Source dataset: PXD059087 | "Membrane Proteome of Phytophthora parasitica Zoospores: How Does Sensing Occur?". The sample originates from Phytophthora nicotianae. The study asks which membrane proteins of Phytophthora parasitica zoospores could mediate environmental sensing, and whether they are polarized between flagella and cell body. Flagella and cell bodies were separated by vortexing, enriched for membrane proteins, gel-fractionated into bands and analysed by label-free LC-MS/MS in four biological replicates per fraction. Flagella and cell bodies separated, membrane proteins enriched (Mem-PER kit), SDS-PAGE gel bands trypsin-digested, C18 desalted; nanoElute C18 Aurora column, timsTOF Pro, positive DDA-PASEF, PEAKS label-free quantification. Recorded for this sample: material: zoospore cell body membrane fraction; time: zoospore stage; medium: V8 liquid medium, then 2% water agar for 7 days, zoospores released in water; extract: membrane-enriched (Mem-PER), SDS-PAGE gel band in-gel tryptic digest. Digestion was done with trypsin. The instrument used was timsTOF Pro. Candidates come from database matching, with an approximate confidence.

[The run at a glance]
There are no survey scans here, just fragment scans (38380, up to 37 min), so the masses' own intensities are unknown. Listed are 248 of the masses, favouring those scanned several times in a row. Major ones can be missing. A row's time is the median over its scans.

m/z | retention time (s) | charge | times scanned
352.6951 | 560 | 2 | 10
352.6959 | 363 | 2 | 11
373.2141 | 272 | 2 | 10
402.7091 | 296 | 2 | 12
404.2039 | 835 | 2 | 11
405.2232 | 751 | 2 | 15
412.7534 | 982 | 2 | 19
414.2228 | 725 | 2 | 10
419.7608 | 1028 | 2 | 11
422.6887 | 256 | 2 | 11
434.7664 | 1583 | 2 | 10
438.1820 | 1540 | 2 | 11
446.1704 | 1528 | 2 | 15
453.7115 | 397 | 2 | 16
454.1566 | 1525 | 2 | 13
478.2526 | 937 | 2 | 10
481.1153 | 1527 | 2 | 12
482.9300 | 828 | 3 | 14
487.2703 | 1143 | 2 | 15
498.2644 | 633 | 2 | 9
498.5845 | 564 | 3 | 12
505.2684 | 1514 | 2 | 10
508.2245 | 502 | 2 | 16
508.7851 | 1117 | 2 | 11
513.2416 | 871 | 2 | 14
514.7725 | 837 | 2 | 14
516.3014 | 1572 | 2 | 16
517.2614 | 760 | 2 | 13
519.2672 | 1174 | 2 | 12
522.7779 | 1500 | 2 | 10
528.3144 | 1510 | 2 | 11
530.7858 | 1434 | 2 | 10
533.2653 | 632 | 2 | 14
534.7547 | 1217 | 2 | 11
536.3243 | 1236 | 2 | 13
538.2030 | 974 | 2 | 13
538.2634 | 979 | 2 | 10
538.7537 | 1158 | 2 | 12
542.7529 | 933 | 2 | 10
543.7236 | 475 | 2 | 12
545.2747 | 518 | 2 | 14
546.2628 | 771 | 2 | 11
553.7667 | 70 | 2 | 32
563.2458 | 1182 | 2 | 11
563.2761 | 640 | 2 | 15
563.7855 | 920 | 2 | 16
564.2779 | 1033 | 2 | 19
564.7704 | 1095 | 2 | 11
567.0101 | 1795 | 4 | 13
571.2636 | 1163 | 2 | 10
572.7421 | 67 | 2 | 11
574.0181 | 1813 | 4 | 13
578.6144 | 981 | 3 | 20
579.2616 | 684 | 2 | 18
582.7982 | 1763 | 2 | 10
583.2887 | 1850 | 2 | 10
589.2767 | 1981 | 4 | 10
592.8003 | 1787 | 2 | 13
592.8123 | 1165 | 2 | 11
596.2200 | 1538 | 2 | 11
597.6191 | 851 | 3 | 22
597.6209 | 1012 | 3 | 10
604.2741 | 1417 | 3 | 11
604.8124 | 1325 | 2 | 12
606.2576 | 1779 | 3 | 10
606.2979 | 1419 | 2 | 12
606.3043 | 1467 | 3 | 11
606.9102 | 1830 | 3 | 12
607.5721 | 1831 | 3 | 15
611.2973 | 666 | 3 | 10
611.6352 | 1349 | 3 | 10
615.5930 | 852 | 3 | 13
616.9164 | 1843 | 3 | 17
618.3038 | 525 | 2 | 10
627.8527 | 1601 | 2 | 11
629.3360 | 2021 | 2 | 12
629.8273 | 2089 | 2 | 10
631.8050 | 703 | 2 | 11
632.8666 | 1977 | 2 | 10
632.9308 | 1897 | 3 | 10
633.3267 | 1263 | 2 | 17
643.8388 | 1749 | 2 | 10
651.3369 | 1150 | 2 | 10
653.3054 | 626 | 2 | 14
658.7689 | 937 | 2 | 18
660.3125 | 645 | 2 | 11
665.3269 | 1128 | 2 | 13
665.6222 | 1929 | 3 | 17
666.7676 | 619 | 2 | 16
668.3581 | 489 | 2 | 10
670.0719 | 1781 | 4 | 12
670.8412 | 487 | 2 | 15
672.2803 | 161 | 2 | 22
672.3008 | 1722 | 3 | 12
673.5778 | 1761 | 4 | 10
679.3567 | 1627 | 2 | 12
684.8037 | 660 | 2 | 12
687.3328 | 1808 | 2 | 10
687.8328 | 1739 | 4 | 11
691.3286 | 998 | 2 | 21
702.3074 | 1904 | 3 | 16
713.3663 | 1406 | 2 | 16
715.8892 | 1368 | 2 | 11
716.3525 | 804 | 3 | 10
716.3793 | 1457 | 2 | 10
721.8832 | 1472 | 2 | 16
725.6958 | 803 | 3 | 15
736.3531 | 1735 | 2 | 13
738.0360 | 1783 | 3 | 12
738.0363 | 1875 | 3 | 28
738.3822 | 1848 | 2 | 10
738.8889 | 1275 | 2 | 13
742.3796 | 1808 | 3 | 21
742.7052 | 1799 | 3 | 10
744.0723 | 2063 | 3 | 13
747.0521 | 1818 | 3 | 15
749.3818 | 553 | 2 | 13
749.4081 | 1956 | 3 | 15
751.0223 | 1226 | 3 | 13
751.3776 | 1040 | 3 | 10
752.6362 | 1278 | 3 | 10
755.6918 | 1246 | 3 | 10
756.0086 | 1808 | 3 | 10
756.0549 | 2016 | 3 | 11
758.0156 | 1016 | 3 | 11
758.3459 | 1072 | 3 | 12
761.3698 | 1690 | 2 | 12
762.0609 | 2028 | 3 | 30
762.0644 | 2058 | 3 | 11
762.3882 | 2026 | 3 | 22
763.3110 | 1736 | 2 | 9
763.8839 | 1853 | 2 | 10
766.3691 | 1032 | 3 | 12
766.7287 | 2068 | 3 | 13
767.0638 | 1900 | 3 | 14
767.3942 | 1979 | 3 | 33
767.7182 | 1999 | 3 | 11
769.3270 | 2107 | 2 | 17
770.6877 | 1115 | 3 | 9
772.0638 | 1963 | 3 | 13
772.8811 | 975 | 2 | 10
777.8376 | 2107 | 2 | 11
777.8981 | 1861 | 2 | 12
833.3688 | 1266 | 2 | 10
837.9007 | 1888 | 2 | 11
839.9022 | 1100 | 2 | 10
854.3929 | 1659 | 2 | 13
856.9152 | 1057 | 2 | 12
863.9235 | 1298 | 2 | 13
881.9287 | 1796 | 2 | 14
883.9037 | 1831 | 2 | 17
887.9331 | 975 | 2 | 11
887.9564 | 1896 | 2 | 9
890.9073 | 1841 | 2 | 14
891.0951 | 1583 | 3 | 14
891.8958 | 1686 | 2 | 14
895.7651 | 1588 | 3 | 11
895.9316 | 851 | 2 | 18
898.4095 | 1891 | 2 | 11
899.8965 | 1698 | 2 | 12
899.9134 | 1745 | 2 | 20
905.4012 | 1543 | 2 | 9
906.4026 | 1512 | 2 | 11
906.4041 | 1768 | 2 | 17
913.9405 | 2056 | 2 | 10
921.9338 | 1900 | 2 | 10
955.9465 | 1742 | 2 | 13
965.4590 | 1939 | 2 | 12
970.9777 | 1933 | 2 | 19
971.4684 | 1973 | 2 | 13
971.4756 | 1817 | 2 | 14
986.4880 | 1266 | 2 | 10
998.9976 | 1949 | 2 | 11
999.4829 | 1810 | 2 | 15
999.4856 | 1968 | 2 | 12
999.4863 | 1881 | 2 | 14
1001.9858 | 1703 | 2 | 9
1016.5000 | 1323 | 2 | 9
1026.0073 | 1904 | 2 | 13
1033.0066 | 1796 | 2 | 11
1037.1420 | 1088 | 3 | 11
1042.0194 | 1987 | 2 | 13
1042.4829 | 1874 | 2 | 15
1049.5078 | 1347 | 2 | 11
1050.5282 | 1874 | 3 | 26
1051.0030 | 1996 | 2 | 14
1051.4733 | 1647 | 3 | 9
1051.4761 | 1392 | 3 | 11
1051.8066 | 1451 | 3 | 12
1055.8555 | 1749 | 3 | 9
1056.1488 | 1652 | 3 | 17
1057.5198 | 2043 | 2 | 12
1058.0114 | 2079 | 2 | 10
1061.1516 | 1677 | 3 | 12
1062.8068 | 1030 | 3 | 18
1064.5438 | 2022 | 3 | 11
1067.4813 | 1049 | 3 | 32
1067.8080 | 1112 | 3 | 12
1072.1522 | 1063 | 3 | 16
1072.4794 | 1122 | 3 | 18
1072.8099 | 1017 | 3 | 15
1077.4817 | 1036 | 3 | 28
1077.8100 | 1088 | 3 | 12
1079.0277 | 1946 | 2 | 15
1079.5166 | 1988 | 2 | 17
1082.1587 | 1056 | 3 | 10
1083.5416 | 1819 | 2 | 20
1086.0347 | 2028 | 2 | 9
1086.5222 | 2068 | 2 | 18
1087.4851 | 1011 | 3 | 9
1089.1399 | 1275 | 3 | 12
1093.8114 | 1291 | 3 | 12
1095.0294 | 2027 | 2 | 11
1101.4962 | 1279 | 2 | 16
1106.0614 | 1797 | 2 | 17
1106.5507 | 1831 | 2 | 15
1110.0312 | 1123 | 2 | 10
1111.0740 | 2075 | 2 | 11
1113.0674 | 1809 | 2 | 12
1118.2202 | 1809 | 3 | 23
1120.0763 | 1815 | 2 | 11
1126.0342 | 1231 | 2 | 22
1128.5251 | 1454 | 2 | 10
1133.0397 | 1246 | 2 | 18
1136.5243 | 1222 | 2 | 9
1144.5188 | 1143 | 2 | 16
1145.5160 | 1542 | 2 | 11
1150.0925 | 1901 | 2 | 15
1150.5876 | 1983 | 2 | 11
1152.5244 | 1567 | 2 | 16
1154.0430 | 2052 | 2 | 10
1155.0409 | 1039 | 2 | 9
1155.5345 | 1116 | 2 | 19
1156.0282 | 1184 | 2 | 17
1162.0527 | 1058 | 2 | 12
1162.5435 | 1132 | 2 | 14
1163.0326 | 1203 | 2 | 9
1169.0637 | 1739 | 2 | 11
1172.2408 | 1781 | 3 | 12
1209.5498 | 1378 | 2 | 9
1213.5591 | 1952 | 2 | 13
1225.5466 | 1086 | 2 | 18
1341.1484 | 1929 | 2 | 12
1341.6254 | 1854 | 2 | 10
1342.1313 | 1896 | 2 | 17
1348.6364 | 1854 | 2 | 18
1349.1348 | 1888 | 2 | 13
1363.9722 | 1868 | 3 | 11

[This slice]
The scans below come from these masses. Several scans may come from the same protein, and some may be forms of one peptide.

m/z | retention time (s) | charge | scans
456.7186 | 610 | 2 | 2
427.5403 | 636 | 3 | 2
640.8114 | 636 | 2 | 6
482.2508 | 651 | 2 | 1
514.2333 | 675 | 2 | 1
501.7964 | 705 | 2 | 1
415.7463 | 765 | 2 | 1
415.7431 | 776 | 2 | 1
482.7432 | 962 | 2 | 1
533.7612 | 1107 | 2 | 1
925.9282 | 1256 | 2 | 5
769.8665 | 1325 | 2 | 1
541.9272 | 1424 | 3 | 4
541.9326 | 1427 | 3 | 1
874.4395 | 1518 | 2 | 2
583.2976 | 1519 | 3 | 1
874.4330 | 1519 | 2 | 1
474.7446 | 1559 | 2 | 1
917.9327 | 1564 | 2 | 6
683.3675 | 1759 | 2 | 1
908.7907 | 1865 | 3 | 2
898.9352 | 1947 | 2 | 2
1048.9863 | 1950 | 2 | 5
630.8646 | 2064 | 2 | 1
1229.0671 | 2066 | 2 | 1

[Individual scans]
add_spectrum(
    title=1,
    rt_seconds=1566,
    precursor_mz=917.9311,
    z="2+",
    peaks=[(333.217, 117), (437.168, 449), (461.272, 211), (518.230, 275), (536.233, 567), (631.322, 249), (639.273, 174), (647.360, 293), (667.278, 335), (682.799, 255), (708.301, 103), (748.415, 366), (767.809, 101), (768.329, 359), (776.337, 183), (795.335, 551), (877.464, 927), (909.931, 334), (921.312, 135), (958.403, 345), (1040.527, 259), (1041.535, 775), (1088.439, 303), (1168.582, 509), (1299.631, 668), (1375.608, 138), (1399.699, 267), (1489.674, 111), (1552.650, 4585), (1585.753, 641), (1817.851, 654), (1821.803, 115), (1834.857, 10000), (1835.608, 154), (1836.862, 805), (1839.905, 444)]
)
Peptide candidates:
- SYGEVMQYETSVQVSK, probability 99%
Protein: Uncharacterized protein (AM587_10009987, A0A0W8BWV4)
Annotated peaks:
y3: 333.217
b4: 437.168
y4: 461.272
b5-H2O: 518.230
b5: 536.233
y6: 647.360
b6: 667.278
y7: 748.415
b7: 795.335
y8: 877.464
b8: 958.403
y9: 1040.527
y10: 1168.582
y11: 1299.631
parent: 1834.857

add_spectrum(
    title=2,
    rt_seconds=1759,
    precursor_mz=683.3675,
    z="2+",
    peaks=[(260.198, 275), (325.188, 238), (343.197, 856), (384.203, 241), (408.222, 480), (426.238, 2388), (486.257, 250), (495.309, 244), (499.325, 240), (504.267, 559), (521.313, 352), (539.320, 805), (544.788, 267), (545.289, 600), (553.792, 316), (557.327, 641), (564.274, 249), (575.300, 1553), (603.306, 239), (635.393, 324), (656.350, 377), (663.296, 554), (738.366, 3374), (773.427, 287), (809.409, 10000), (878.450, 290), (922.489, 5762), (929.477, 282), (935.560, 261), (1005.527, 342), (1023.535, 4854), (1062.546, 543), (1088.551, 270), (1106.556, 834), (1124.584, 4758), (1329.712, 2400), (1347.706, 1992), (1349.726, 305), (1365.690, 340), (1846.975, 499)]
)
Peptide candidates:
- AGITTIAYAEDLK, probability 99%
Protein: Uncharacterized protein (AM587_10009987, A0A0W8BWV4)
Annotated peaks:
y2: 260.198
b4-H2O: 325.188
b4: 343.197
b5-H2O: 426.238
y4-H2O: 486.257
y4: 504.267
b6-H2O: 539.320
y10-H2O^2+: 553.792
b6: 557.327
y5: 575.300
y6: 738.366
b8-H2O: 773.427
y7: 809.409
y8: 922.489
y9-H2O: 1005.527
y9: 1023.535
y10: 1124.584

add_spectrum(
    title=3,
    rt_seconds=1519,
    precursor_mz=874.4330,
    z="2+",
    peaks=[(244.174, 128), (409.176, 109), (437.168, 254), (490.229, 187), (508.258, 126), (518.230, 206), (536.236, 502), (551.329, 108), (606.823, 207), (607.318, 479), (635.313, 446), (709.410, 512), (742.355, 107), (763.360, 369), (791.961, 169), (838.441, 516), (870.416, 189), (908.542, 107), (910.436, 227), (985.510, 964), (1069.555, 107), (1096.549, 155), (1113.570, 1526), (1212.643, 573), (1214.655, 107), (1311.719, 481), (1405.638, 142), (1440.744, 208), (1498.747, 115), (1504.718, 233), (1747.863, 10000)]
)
Peptide candidates:
- SYGEVVQFEASAHVPK, probability 99%
Protein: a variant or close relative of Uncharacterized protein (AM587_10009987, A0A0W8BWV4)
Annotated peaks:
b4: 437.168
b5-H2O: 518.230
b5: 536.236
y5: 551.329
y11^2+: 606.823
b6: 635.313
y7: 709.410
b7: 763.360
y8: 838.441
b8: 910.436
y9: 985.510
y10-NH3: 1096.549
y10: 1113.570
y11: 1212.643
y12: 1311.719
b13: 1405.638
y13: 1440.744
b14: 1504.718
parent: 1747.863

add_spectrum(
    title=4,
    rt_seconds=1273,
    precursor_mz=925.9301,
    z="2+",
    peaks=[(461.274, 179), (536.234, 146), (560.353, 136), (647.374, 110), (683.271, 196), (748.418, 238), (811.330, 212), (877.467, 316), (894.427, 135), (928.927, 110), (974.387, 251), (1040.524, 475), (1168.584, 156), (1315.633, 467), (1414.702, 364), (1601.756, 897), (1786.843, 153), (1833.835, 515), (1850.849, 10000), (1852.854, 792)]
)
Against scan 1, this peptide measures about 16.00 Da heavier. The peaks in common include that scan's b5, y4, y6, y7, y8, y9 and y10. Shifted by that mass: that scan's b6 to 683.271, b7 to 811.330, b8 to 974.387, y11 to 1315.633.
Peptide candidates:
- SYGEVM[Oxidation]QYETSVQVSK, probability 99%
Protein: Uncharacterized protein (AM587_10009987, A0A0W8BWV4)
Annotated peaks:
y4: 461.274
b5: 536.234
y6: 647.374
b6: 683.271
y7: 748.418
b7: 811.330
y8: 877.467
b8: 974.387
y9: 1040.524
y10: 1168.584
y11: 1315.633
y12: 1414.702
parent: 1850.849

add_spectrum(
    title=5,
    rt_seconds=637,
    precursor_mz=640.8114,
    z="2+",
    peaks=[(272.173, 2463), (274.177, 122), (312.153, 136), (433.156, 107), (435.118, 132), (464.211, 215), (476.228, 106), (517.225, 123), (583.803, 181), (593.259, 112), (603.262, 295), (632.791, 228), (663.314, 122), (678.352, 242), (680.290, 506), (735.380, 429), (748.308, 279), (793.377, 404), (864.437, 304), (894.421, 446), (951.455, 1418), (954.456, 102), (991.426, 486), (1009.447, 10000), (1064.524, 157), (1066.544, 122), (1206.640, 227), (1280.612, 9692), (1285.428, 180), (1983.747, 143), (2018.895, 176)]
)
Peptide candidates:
- DTLSEGYKDPR, probability 99%
Protein: a variant or close relative of Uncharacterized protein (AM587_10009987, A0A0W8BWV4)
Annotated peaks:
y2: 272.173
b3-H2O: 312.153
internal-GYKD: 464.211
y8^2+: 476.228
b6: 603.262
y5: 678.352
y6: 735.380
b7-H2O: 748.308
y7: 864.437
b8: 894.421
y8: 951.455
b9-H2O: 991.426
b9: 1009.447
y9: 1064.524
parent: 1280.612

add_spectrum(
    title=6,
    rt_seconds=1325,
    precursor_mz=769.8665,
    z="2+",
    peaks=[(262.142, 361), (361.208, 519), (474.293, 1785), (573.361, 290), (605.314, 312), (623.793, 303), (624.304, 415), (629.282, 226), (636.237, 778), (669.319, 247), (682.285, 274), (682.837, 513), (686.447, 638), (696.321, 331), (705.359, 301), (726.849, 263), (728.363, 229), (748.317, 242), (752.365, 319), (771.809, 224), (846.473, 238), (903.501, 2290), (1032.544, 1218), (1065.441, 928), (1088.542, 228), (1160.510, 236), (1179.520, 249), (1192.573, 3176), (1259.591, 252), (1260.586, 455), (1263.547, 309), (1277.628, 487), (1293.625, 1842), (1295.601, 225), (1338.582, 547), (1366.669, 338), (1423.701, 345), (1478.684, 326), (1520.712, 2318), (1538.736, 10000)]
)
Peptide candidates:
- SSATC[Carbamidomethyl]EGC[Carbamidomethyl]LVIVDK, probability 99%
Protein: a variant or close relative of Uncharacterized protein (AM587_10009987, A0A0W8BWV4)
Annotated peaks:
y2: 262.142
y3: 361.208
y4: 474.293
y5: 573.361
b6: 636.237
y12^2+: 682.837
y6: 686.447
y7: 846.473
y8: 903.501
y9: 1032.544
b10: 1065.441
b11-H2O: 1160.510
y10: 1192.573
b12-H2O: 1259.591
y11: 1293.625

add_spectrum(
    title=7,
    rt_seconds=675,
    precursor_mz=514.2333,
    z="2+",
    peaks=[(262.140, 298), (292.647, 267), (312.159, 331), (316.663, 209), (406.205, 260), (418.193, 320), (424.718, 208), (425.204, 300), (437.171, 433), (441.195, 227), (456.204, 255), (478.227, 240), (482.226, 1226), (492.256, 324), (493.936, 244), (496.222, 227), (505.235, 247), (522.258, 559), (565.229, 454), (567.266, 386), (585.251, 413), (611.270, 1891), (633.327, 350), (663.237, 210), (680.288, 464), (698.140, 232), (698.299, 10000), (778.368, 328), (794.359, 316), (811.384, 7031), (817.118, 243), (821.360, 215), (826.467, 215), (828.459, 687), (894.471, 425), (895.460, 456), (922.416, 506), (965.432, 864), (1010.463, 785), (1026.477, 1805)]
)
Relative to scan 5, this peptide measures about 253.16 Da lighter. Moved by the same mass: that scan's y5 to 425.204 (y3 here), y6 to 482.226 (y4 here), y7 to 611.270 (y5 here), y8 to 698.299 (y6 here), y9 to 811.384 (y7 here).
Peptide candidates:
- DTLSEGYKD, probability 99%
Protein: a variant or close relative of Uncharacterized protein (AM587_10009987, A0A0W8BWV4)
Annotated peaks:
y2: 262.140
b3-H2O: 312.159
y3: 425.204
internal-SEGY: 437.171
internal-EGYK: 478.227
y4: 482.226
b6-H2O: 585.251
y5: 611.270
y6-H2O: 680.288
y6: 698.299
y7-NH3: 794.359
y7: 811.384

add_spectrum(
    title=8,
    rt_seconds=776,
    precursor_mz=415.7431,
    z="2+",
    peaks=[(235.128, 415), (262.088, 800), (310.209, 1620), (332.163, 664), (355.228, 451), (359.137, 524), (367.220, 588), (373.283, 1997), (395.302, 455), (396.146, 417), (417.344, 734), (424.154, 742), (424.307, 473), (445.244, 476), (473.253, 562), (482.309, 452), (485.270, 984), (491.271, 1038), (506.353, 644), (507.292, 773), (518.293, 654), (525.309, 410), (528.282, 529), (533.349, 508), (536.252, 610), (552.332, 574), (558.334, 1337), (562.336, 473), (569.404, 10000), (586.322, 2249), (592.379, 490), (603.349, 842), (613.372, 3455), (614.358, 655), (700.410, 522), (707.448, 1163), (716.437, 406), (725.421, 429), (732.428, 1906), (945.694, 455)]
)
Peptide candidates:
- NM[Oxidation]PVLIK, probability 90%
Protein: Aconitate hydratase, mitochondrial (L915_11022, W2GM17)
Annotated peaks:
b2: 262.088
b3: 359.137
y3: 373.283
b5-CH4SO: 507.292
y5: 569.404
y6: 716.437

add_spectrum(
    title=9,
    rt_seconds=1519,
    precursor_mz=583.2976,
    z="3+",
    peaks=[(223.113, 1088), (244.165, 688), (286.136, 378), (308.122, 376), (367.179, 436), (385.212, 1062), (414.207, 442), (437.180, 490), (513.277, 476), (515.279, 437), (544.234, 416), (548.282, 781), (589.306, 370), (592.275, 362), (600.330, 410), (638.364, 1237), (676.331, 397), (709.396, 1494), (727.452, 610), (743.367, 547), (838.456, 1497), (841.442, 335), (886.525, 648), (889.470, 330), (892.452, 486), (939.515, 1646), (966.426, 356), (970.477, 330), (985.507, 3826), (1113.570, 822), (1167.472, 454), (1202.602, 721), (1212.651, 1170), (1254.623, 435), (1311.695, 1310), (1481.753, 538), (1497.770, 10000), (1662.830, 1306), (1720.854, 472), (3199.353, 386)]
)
The same neutral mass as scan 3, at another charge and at about the same time. Shared peaks include that scan's y7, y8, y9, y10, y11 and y12.
Peptide candidates:
- SYGEVVQFEASAHVPK, probability 99%
Protein: a variant or close relative of Uncharacterized protein (AM587_10009987, A0A0W8BWV4)
Annotated peaks:
y2: 244.165
b3: 308.122
y10-H2O^2+: 548.282
y6: 638.364
y7: 709.396
y8: 838.456
y9: 985.507
y10: 1113.570
y11: 1212.651
y12: 1311.695
y14: 1497.770

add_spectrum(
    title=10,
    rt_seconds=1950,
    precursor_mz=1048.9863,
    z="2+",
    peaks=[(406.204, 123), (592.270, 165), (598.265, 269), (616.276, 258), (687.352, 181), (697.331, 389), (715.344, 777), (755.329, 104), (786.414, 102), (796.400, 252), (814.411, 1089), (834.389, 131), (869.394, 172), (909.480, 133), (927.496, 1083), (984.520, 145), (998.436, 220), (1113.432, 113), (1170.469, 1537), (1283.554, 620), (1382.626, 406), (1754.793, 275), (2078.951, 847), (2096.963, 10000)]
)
Peptide candidates:
- ADGVSWVVIGDENYGEGSSR, probability 99%
Protein: Aconitate hydratase, mitochondrial (L915_11022, W2GM17)
Annotated peaks:
y4: 406.204
y6: 592.270
b6-H2O: 598.265
b6: 616.276
a7: 687.352
b7-H2O: 697.331
b7: 715.344
y7: 755.329
a8: 786.414
b8-H2O: 796.400
b8: 814.411
y15^2+: 834.389
y16-NH3^2+: 869.394
b9-H2O: 909.480
b9: 927.496
b10: 984.520
y9: 998.436
y10: 1113.432
y11: 1170.469
y12: 1283.554
y13: 1382.626
y16: 1754.793
parent: 2096.963

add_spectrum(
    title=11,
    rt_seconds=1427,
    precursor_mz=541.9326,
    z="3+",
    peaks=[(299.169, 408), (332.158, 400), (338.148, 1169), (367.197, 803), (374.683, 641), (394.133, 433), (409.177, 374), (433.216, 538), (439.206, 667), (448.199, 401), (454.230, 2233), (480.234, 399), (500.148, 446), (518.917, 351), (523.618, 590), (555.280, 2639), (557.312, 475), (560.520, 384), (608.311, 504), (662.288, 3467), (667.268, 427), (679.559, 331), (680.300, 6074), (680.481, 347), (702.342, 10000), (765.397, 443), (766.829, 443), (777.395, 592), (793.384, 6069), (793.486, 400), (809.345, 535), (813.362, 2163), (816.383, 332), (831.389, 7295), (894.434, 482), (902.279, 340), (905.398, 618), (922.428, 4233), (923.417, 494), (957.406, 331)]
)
Peptide candidates:
- EAHINDLEFTSYGK, probability 90%
Protein: a variant or close relative of Uncharacterized protein (AM587_10009987, A0A0W8BWV4)
Annotated peaks:
b3: 338.148
y3: 367.197
b4-H2O: 433.216
y4: 454.230
y5: 555.280
b6-H2O: 662.288
b6: 680.300
y6: 702.342
b7: 793.384
y7: 831.389
a8: 894.434
b8-NH3: 905.398
b8: 922.428

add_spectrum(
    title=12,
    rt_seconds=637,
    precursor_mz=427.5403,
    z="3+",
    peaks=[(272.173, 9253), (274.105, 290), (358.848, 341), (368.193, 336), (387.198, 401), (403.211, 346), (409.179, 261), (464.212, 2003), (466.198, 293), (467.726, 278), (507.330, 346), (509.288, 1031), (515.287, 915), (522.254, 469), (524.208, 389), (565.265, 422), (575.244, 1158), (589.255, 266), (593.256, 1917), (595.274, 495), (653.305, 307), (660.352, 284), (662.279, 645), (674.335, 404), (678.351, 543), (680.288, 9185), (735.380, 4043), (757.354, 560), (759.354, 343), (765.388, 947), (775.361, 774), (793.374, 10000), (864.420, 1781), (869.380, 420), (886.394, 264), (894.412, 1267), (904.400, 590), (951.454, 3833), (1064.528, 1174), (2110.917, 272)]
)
The same neutral mass as scan 5, in a different charge state and at about the same time. The peaks in common include scan 5's b8, y2, y5, y6, y7, y8 and y9.
Peptide candidates:
- DTLSEGYKDPR, probability 99%
Protein: a variant or close relative of Uncharacterized protein (AM587_10009987, A0A0W8BWV4)
Annotated peaks:
y2: 272.173
internal-SEG: 274.105
y6^2+: 368.193
y3: 387.198
internal-GYKD: 464.212
y8-NH3^2+: 467.726
y4: 515.287
y5-H2O: 660.352
y5: 678.351
y6: 735.380
y7: 864.420
b8: 894.412
y8: 951.454
y9: 1064.528

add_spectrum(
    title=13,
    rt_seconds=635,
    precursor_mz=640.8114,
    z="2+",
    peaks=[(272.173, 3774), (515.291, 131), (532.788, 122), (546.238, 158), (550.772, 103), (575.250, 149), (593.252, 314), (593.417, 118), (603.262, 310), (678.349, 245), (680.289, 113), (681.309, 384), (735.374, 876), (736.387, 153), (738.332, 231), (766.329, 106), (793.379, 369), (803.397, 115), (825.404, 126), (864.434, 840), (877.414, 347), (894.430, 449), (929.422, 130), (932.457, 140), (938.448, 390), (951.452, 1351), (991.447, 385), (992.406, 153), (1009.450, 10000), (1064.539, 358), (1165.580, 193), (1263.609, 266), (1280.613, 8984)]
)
Same precursor as scan 5 and at about the same time. The peaks in common include that scan's b8, b9, y2, y5, y6, y7, y8 and y9.
Peptide candidates:
- DTLSEGYKDPR, probability 99%
Protein: a variant or close relative of Uncharacterized protein (AM587_10009987, A0A0W8BWV4)
Annotated peaks:
y2: 272.173
y4: 515.291
b5: 546.238
b6: 603.262
y5: 678.349
y6: 735.374
a7: 738.332
b7: 766.329
y7: 864.434
b8: 894.430
y8: 951.452
b9-H2O: 991.447
b9-NH3: 992.406
b9: 1009.450
y9: 1064.539
y10: 1165.580
parent: 1280.613

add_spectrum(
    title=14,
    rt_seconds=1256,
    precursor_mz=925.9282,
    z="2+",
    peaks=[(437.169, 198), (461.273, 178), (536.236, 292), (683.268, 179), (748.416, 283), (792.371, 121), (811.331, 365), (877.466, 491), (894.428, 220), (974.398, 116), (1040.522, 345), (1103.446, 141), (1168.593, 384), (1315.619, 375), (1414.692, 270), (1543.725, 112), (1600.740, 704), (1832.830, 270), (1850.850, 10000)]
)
The same precursor as scan 4 and at about the same time. The peaks in common include that scan's b8, y4, y7, y8, y9, y10, y11 and y12.
Peptide candidates:
- SYGEVM[Oxidation]QYETSVQVSK, probability 99%
Protein: Uncharacterized protein (AM587_10009987, A0A0W8BWV4)
Annotated peaks:
b4: 437.169
y4: 461.273
b5: 536.236
b6: 683.268
y7: 748.416
y14-NH3^2+: 792.371
b7: 811.331
y8: 877.466
b8: 974.398
y9: 1040.522
b9: 1103.446
y10: 1168.593
y11: 1315.619
y12: 1414.692
y13: 1543.725
y14: 1600.740
parent: 1850.850

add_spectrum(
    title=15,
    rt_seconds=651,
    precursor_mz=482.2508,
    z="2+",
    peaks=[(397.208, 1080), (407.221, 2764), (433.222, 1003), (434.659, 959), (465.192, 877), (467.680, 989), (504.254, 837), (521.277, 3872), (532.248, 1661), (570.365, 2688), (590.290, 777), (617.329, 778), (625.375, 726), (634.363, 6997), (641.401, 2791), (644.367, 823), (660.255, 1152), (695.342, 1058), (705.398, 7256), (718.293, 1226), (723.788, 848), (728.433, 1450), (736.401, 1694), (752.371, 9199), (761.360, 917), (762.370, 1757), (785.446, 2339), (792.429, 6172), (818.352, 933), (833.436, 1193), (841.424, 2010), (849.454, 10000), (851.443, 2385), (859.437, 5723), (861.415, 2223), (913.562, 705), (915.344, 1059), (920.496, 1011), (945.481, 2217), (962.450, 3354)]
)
Peptide candidates:
- NGSALNLM[Oxidation]K, probability 95%
Protein: Aconitate hydratase, mitochondrial (L915_11022, W2GM17)
Annotated peaks:
y4-NH3: 504.254
y4: 521.277
y5-CH4SO: 570.365
y5-NH3: 617.329
y5: 634.363
y6-CH4SO: 641.401
y6: 705.398
y7-CH4SO: 728.433
y7: 792.429
y8: 849.454

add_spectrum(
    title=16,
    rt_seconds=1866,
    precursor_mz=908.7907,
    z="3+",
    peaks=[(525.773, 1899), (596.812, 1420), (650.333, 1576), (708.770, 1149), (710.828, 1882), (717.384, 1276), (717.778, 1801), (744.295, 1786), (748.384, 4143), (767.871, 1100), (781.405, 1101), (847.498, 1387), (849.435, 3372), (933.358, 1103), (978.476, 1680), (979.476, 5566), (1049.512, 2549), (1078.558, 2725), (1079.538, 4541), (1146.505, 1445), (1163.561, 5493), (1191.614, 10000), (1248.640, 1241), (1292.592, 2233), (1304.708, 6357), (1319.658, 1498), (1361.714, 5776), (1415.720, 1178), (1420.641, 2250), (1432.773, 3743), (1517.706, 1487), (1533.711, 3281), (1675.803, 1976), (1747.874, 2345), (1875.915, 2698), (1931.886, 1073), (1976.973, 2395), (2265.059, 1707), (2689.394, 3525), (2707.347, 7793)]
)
Peptide candidates:
- GHLDNISNNLLIGAENAETGETNSIK, probability 90%
Protein: Aconitate hydratase, mitochondrial (L915_11022, W2GM17)
Annotated peaks:
b6: 650.333
y14^2+: 710.828
y7: 748.384
b15^2+: 781.405
y8: 849.435
y9: 978.476
y10: 1049.512
y11-NH3: 1146.505
y11: 1163.561
b11: 1191.614
y12: 1292.592
b12: 1304.708
b13: 1361.714
b14-NH3: 1415.720
y14: 1420.641
b14: 1432.773
y15: 1533.711
b18: 1875.915
b19: 1976.973

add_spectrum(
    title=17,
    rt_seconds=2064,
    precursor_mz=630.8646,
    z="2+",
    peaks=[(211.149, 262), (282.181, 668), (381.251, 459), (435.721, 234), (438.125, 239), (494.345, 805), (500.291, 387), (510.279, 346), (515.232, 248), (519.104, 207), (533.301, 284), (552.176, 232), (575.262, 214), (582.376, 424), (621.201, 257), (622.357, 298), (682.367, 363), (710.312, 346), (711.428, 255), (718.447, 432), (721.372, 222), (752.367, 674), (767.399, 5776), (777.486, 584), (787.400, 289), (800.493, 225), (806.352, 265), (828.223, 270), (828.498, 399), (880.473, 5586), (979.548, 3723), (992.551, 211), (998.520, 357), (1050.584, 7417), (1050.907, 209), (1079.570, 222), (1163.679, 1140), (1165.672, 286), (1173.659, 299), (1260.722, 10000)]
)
Peptide candidates:
- PIAVISFVTGEK, probability 99%
Protein: Uncharacterized protein (AM587_10009987, A0A0W8BWV4)
Annotated peaks:
b3: 282.181
b4: 381.251
y5: 533.301
parent-NH3^2+: 622.357
y7: 767.399
y8: 880.473
y9: 979.548
y10: 1050.584
y11: 1163.679
parent: 1260.722

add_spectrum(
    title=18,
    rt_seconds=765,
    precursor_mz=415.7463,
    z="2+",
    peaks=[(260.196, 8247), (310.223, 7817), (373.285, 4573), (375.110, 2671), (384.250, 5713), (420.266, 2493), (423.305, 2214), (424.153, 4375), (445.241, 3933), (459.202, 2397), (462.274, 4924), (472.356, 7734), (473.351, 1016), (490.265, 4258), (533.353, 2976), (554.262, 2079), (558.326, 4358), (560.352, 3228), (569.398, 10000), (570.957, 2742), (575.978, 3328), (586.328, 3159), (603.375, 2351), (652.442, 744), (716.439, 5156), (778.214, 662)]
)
Same precursor as scan 8 and at about the same time. The peaks in common include scan 8's y3, y5 and y6.
Peptide candidates:
- NM[Oxidation]PVLIK, probability 99%
Protein: Aconitate hydratase, mitochondrial (L915_11022, W2GM17)
Annotated peaks:
y2: 260.196
y3: 373.285
y4: 472.356
b5-NH3: 554.262
y5: 569.398
y6-CH4SO: 652.442
y6: 716.439

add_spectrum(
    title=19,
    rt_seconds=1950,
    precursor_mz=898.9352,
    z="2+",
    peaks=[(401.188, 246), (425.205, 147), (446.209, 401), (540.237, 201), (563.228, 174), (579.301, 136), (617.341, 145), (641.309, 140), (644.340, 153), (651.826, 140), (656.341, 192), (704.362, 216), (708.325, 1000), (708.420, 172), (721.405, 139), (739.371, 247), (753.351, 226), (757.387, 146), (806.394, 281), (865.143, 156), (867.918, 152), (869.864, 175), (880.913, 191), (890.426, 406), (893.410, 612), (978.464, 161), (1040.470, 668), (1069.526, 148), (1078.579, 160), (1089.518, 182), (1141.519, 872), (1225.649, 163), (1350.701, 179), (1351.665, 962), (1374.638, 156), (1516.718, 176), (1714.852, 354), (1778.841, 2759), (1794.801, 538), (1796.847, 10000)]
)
Peptide candidates:
- QGM[Oxidation]LPLTFANPADYDK, probability 99%
Protein: Aconitate hydratase, mitochondrial (L915_11022, W2GM17)
Annotated peaks:
y3: 425.205
b4: 446.209
y4: 540.237
internal-PLTFAN: 644.340
b6: 656.341
y6: 708.325
b7-H2O: 739.371
b7: 757.387
y14^2+: 806.394
parent-NH3^2+: 890.426
y8: 893.410
y9: 1040.470
y10: 1141.519
y12: 1351.665

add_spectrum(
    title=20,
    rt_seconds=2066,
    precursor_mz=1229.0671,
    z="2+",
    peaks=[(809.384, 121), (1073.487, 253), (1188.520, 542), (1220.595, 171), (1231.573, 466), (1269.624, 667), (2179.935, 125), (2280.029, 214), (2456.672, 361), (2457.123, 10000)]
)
Peptide candidates:
- SLQC[Propionamide]ADLDDGVPVTYLDDYGAR, probability 35%
Protein: a variant or close relative of Uncharacterized protein (AM587_10009987, A0A0W8BWV4), if the peptide is right
Annotated peaks:
y7: 809.384
y9: 1073.487
b11: 1188.520
y11: 1269.624
parent: 2457.123

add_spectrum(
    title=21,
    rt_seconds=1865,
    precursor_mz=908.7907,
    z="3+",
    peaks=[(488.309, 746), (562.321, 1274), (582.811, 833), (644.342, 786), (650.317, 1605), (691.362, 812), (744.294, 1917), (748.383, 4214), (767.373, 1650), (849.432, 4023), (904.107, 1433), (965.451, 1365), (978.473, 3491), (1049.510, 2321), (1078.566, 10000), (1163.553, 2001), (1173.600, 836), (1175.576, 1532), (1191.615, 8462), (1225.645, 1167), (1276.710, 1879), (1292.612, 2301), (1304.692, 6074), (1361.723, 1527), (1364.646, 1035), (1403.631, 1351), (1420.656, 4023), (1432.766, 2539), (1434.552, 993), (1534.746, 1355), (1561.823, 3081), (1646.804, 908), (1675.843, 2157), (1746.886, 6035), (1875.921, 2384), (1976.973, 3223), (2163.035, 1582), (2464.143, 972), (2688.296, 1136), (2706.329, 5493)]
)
Same precursor as scan 16 and at about the same time. Recurring here: scan 16's b19, y7, y8, y9, y10, y11, y12 and y14.
Peptide candidates:
- GHLDNISNNLLIGAENAETGETNSIK, probability 99%
Protein: Aconitate hydratase, mitochondrial (L915_11022, W2GM17)
Annotated peaks:
y5: 562.321
b12-NH3^2+: 644.342
y6: 691.362
y7: 748.383
y15^2+: 767.373
y8: 849.432
b9: 965.451
y9: 978.473
y10: 1049.510
y11: 1163.553
b11-H2O: 1173.600
b11: 1191.615
a12: 1276.710
y12: 1292.612
b12: 1304.692
b13: 1361.723
y14-NH3: 1403.631
y14: 1420.656
b14: 1432.766
b16: 1675.843
b17: 1746.886
b18: 1875.921
b19: 1976.973
b21: 2163.035

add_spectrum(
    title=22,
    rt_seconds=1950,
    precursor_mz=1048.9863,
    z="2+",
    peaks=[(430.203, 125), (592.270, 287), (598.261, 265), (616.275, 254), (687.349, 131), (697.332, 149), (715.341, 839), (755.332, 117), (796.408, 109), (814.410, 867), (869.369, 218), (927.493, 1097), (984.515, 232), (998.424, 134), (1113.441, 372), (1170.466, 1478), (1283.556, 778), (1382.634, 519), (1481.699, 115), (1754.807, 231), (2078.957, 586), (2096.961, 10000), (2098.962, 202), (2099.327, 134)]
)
Same precursor as scan 10 and at about the same time. Recurring here: that scan's y6, y7, y9, y10, y11, y12, y13 and y16.
Peptide candidates:
- ADGVSWVVIGDENYGEGSSR, probability 99%
Protein: Aconitate hydratase, mitochondrial (L915_11022, W2GM17)
Annotated peaks:
y6: 592.270
b6-H2O: 598.261
b6: 616.275
a7: 687.349
b7-H2O: 697.332
b7: 715.341
y7: 755.332
b8-H2O: 796.408
b8: 814.410
y8: 869.369
b9: 927.493
b10: 984.515
y9: 998.424
y10: 1113.441
y11: 1170.466
y12: 1283.556
y13: 1382.634
y14: 1481.699
y16: 1754.807
parent: 2096.961

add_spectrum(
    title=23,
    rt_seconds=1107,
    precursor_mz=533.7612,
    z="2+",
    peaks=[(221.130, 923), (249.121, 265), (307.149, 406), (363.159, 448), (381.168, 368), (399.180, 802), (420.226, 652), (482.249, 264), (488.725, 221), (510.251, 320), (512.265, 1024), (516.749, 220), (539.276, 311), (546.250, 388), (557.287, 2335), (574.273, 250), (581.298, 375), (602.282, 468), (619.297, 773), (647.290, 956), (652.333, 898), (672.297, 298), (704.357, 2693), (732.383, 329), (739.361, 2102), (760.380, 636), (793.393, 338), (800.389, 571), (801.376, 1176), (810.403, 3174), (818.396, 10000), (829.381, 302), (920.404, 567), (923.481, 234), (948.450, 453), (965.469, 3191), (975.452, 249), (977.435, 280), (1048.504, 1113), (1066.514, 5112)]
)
Peptide candidates:
- TFNFHIC[Carbamidomethyl]K, probability 99%
Protein: Uncharacterized protein (AM587_10009987, A0A0W8BWV4)
Annotated peaks:
a2: 221.130
b2: 249.121
y2: 307.149
internal-NFH: 399.180
y3: 420.226
internal-NFHI: 512.265
y4-H2O: 539.276
y4: 557.287
a5: 619.297
b5: 647.290
y5: 704.357
a6: 732.383
b6: 760.380
y6-NH3: 801.376
y6: 818.396
b7: 920.404
y7-NH3: 948.450
y7: 965.469
parent: 1066.514
Looks chimeric with: SGIASAAESFK/2 at m/z 534.27, with y6 652.333, y7 739.361, y8 810.403, y9 923.481

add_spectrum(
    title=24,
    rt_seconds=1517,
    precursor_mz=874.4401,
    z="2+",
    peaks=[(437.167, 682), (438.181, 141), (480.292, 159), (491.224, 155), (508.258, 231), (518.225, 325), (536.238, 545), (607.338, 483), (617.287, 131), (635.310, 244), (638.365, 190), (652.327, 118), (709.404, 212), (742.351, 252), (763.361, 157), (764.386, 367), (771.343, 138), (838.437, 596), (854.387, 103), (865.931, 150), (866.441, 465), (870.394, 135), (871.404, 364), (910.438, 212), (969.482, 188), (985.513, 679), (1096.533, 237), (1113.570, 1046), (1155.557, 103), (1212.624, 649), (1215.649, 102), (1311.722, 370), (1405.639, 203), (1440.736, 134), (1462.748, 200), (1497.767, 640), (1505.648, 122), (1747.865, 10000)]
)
Same neutral mass as scan 9, in a different charge state and at about the same time. Recurring here: that scan's y6, y7, y8, y9, y10, y11, y12 and y14.
Peptide candidates:
- SYGEVVQFEASAHVPK, probability 99%
Protein: a variant or close relative of Uncharacterized protein (AM587_10009987, A0A0W8BWV4)
Annotated peaks:
b4: 437.167
y4: 480.292
b5-H2O: 518.225
b5: 536.238
b6-H2O: 617.287
b6: 635.310
y6: 638.365
y7: 709.404
b7: 763.361
y8: 838.437
parent-NH3^2+: 865.931
b8: 910.438
y9: 985.513
y10-NH3: 1096.533
y10: 1113.570
y11: 1212.624
y12: 1311.722
b13: 1405.639
y13: 1440.736
y14: 1497.767
parent: 1747.865

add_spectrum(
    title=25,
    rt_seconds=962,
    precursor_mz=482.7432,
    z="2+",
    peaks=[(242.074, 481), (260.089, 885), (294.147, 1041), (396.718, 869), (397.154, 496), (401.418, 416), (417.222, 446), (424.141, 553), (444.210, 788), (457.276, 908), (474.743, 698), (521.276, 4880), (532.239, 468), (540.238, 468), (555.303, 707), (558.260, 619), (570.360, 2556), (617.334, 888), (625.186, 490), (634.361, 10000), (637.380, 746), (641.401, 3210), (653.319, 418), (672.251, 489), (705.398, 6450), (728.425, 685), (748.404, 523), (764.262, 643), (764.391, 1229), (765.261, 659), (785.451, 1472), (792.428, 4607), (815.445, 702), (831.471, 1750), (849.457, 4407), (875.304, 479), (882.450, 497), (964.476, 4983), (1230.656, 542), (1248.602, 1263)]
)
Relative to scan 15, this peptide measures about 0.98 Da heavier. Shared peaks include scan 15's y4, y5, y6, y7 and y8.
Peptide candidates:
- N[Deamidated]GSALNLM[Oxidation]K, probability 99%
Protein: Aconitate hydratase, mitochondrial (L915_11022, W2GM17)
Annotated peaks:
b3-H2O: 242.074
b3: 260.089
y2: 294.147
y7^2+: 396.718
b5: 444.210
y4-CH4SO: 457.276
y4: 521.276
b6-H2O: 540.238
b6: 558.260
y5-CH4SO: 570.360
y5-NH3: 617.334
y5: 634.361
y6-CH4SO: 641.401
b7-H2O: 653.319
y6: 705.398
y8-CH4SO: 785.451
y7: 792.428
y8: 849.457
parent: 964.476

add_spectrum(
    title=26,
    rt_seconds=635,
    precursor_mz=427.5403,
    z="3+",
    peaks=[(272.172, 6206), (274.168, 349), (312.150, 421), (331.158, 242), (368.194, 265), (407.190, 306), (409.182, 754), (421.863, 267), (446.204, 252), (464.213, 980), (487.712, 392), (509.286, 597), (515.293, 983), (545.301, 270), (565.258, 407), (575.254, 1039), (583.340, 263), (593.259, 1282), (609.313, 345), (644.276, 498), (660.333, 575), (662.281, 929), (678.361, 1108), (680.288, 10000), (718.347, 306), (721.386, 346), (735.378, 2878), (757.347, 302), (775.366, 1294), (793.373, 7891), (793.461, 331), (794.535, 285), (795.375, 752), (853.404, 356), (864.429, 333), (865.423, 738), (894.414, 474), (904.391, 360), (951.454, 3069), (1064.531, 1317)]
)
Same precursor as scan 12 and at about the same time. Shared peaks include that scan's y2, y4, y5, y6, y6^2+, y7, y8 and y9.
Peptide candidates:
- DTLSEGYKDPR, probability 99%
Protein: a variant or close relative of Uncharacterized protein (AM587_10009987, A0A0W8BWV4)
Annotated peaks:
y2: 272.172
y6^2+: 368.194
internal-YKD: 407.190
parent-NH3^3+: 421.863
internal-GYKD: 464.213
y4: 515.293
y5: 678.361
y6-NH3: 718.347
y6: 735.378
y7: 864.429
b8: 894.414
y8: 951.454
y9: 1064.531

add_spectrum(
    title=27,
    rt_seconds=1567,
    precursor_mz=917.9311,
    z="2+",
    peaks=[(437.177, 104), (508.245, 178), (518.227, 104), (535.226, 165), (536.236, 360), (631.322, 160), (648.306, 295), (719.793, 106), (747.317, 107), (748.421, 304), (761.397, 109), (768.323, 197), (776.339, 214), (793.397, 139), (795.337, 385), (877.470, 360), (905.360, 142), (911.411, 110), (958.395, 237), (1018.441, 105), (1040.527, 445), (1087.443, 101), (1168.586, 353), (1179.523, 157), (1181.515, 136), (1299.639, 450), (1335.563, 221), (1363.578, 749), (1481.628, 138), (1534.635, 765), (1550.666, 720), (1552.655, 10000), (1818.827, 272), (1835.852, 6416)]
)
Same precursor as scan 1 and at about the same time. The peaks in common include that scan's b5, b7, b8, y7, y8, y9, y10 and y11.
Peptide candidates:
- SYGEVMQYETSVQVSK, probability 90%
Protein: Uncharacterized protein (AM587_10009987, A0A0W8BWV4)
Annotated peaks:
a5: 508.245
b5-H2O: 518.227
b5: 536.236
y7: 748.421
b7: 795.337
y8: 877.470
b8: 958.395
y9: 1040.527
b9: 1087.443
y10: 1168.586
y11: 1299.639

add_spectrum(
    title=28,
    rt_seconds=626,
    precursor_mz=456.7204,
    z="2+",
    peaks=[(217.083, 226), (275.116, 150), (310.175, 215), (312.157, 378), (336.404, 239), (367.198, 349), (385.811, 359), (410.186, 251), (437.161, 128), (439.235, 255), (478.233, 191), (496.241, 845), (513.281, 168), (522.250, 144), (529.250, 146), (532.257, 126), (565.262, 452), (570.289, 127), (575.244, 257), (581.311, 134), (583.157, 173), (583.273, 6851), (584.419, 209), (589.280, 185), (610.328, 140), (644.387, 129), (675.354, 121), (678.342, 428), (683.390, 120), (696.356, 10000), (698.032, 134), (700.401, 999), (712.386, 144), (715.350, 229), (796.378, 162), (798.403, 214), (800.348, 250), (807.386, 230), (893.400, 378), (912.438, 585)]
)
Compared with scan 7, this peptide measures about 115.03 Da lighter. Moved by the same mass: that scan's y3 to 310.175 (y2 here), y4 to 367.198 (y3 here), y5 to 496.241 (y4 here), y6 to 583.273 (y5 here), y7 to 696.356 (y6 here).
Peptide candidates:
- DTLSEGYK, probability 95%
Protein: a variant or close relative of Uncharacterized protein (AM587_10009987, A0A0W8BWV4)
Annotated peaks:
b2: 217.083
y2: 310.175
b3-H2O: 312.157
y3: 367.198
y4-H2O: 478.233
y4: 496.241
y5-H2O: 565.262
y5: 583.273
y6-H2O: 678.342
y6: 696.356
parent: 912.438

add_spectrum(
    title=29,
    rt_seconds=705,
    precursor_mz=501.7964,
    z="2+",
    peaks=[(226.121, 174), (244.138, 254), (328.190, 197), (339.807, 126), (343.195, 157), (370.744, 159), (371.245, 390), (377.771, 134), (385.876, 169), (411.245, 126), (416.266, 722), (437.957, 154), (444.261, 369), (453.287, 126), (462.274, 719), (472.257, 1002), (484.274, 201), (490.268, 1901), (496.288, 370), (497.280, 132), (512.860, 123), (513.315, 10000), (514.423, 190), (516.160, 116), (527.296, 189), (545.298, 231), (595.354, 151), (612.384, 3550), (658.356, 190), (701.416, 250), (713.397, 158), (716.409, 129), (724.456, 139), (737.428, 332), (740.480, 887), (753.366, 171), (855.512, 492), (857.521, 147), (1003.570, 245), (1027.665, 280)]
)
Peptide candidates:
- FDKVPAVAR, probability 90%
Protein: Aconitate hydratase, mitochondrial (L915_11022, W2GM17)
Annotated peaks:
y7^2+: 370.744
y4: 416.266
a4: 462.274
b4-H2O: 472.257
b4: 490.268
y5-NH3: 496.288
y5: 513.315
y6-NH3: 595.354
y6: 612.384
b6: 658.356
y7: 740.480
y8: 855.512

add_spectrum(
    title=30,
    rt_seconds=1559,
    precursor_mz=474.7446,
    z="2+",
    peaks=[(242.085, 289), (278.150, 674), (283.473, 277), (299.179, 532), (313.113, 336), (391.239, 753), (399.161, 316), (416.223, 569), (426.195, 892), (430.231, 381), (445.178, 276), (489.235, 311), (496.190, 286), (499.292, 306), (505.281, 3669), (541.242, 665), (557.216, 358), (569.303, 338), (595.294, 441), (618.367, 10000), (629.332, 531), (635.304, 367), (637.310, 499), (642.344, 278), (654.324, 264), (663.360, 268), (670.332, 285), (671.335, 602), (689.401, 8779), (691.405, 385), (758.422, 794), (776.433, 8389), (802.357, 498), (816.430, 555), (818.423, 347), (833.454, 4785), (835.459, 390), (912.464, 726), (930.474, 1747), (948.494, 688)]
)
Compared with scan 25, the neutral mass is about 16.00 Da lighter. Shifted by that mass: scan 25's y2 to 278.150, y4 to 505.281, y5 to 618.367, y6 to 689.401, y7 to 776.433.
Peptide candidates:
- N[Deamidated]GSALNLMK, probability 98%
Protein: Aconitate hydratase, mitochondrial (L915_11022, W2GM17)
Annotated peaks:
y2: 278.150
b4-H2O: 313.113
y3: 391.239
b5-H2O: 426.195
y4: 505.281
y5: 618.367
b7: 671.335
y6: 689.401
y7-H2O: 758.422
y7: 776.433
y8-NH3: 816.430
y8: 833.454

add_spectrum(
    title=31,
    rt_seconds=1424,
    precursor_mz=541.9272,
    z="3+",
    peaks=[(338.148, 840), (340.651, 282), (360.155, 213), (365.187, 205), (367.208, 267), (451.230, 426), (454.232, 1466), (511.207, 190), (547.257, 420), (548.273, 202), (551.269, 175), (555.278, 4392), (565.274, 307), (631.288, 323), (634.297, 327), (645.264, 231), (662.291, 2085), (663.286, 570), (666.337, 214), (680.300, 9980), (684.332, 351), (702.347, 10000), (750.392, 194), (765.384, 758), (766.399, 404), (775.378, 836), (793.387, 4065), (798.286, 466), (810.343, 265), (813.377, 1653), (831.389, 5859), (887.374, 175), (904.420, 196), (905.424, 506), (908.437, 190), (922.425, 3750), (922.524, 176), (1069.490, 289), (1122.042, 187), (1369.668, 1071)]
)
Same precursor as scan 11 and at about the same time. Recurring here: scan 11's b3, b6, b7, b8, y4, y5, y6 and y7.
Peptide candidates:
- EAHINDLEFTSYGK, probability 99%
Protein: a variant or close relative of Uncharacterized protein (AM587_10009987, A0A0W8BWV4)
Annotated peaks:
b3: 338.148
b6^2+: 340.651
b4: 451.230
y4: 454.232
b5-H2O: 547.257
y5: 555.278
b5: 565.274
b6-H2O: 662.291
b6: 680.300
y6-H2O: 684.332
y6: 702.347
b7-H2O: 775.378
b7: 793.387
y7-H2O: 813.377
y7: 831.389
b8-H2O: 904.420
b8: 922.425
b9: 1069.490

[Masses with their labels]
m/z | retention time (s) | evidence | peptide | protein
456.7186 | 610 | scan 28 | DTLSEGYK | a variant or close relative of Uncharacterized protein (A0A0W8BWV4)
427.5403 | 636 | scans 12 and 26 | DTLSEGYKDPR | a variant or close relative of Uncharacterized protein (A0A0W8BWV4)
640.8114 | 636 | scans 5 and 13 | DTLSEGYKDPR | a variant or close relative of Uncharacterized protein (A0A0W8BWV4)
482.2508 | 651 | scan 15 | NGSALNLM[Oxidation]K | Aconitate hydratase, mitochondrial (W2GM17)
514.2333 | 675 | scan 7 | DTLSEGYKD | a variant or close relative of Uncharacterized protein (A0A0W8BWV4)
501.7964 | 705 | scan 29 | FDKVPAVAR | Aconitate hydratase, mitochondrial (W2GM17)
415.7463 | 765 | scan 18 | NM[Oxidation]PVLIK | Aconitate hydratase, mitochondrial (W2GM17)
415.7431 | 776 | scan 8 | NM[Oxidation]PVLIK | Aconitate hydratase, mitochondrial (W2GM17)
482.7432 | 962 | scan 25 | N[Deamidated]GSALNLM[Oxidation]K | Aconitate hydratase, mitochondrial (W2GM17)
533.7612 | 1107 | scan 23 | TFNFHIC[Carbamidomethyl]K | Uncharacterized protein (A0A0W8BWV4)
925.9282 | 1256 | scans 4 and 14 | SYGEVM[Oxidation]QYETSVQVSK | Uncharacterized protein (A0A0W8BWV4)
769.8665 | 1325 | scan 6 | SSATC[Carbamidomethyl]EGC[Carbamidomethyl]LVIVDK | a variant or close relative of Uncharacterized protein (A0A0W8BWV4)
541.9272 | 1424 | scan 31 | EAHINDLEFTSYGK | a variant or close relative of Uncharacterized protein (A0A0W8BWV4)
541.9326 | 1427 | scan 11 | EAHINDLEFTSYGK | a variant or close relative of Uncharacterized protein (A0A0W8BWV4)
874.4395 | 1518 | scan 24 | SYGEVVQFEASAHVPK | a variant or close relative of Uncharacterized protein (A0A0W8BWV4)
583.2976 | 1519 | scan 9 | SYGEVVQFEASAHVPK | a variant or close relative of Uncharacterized protein (A0A0W8BWV4)
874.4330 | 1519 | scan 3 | SYGEVVQFEASAHVPK | a variant or close relative of Uncharacterized protein (A0A0W8BWV4)
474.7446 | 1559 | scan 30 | N[Deamidated]GSALNLMK | Aconitate hydratase, mitochondrial (W2GM17)
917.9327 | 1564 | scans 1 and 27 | SYGEVMQYETSVQVSK | Uncharacterized protein (A0A0W8BWV4)
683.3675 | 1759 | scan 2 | AGITTIAYAEDLK | Uncharacterized protein (A0A0W8BWV4)
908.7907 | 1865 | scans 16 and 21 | GHLDNISNNLLIGAENAETGETNSIK | Aconitate hydratase, mitochondrial (W2GM17)
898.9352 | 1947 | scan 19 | QGM[Oxidation]LPLTFANPADYDK | Aconitate hydratase, mitochondrial (W2GM17)
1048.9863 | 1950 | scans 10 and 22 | ADGVSWVVIGDENYGEGSSR | Aconitate hydratase, mitochondrial (W2GM17)
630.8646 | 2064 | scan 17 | PIAVISFVTGEK | Uncharacterized protein (A0A0W8BWV4)
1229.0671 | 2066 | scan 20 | SLQC[Propionamide]ADLDDGVPVTYLDDYGAR (only a guess) | a variant or close relative of Uncharacterized protein (A0A0W8BWV4), if the peptide is right

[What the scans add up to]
- Scans 1, 2, 3, 4, 5, 6, 7, 9, 11, 12, 13, 14, 17, 23, 24, 26, 27, 28 and 31: 10 peptides of Uncharacterized protein (AM587_10009987, A0A0W8BWV4) or of its close relatives. Scan 20 may belong here too.
- Scans 8, 10, 15, 16, 18, 19, 21, 22, 25, 29 and 30: 6 peptides of Aconitate hydratase, mitochondrial (L915_11022, W2GM17). These scans cover residues 586-592, 613-638, 645-653, 657-676, 707-722 and 774-782 of its 786 residues.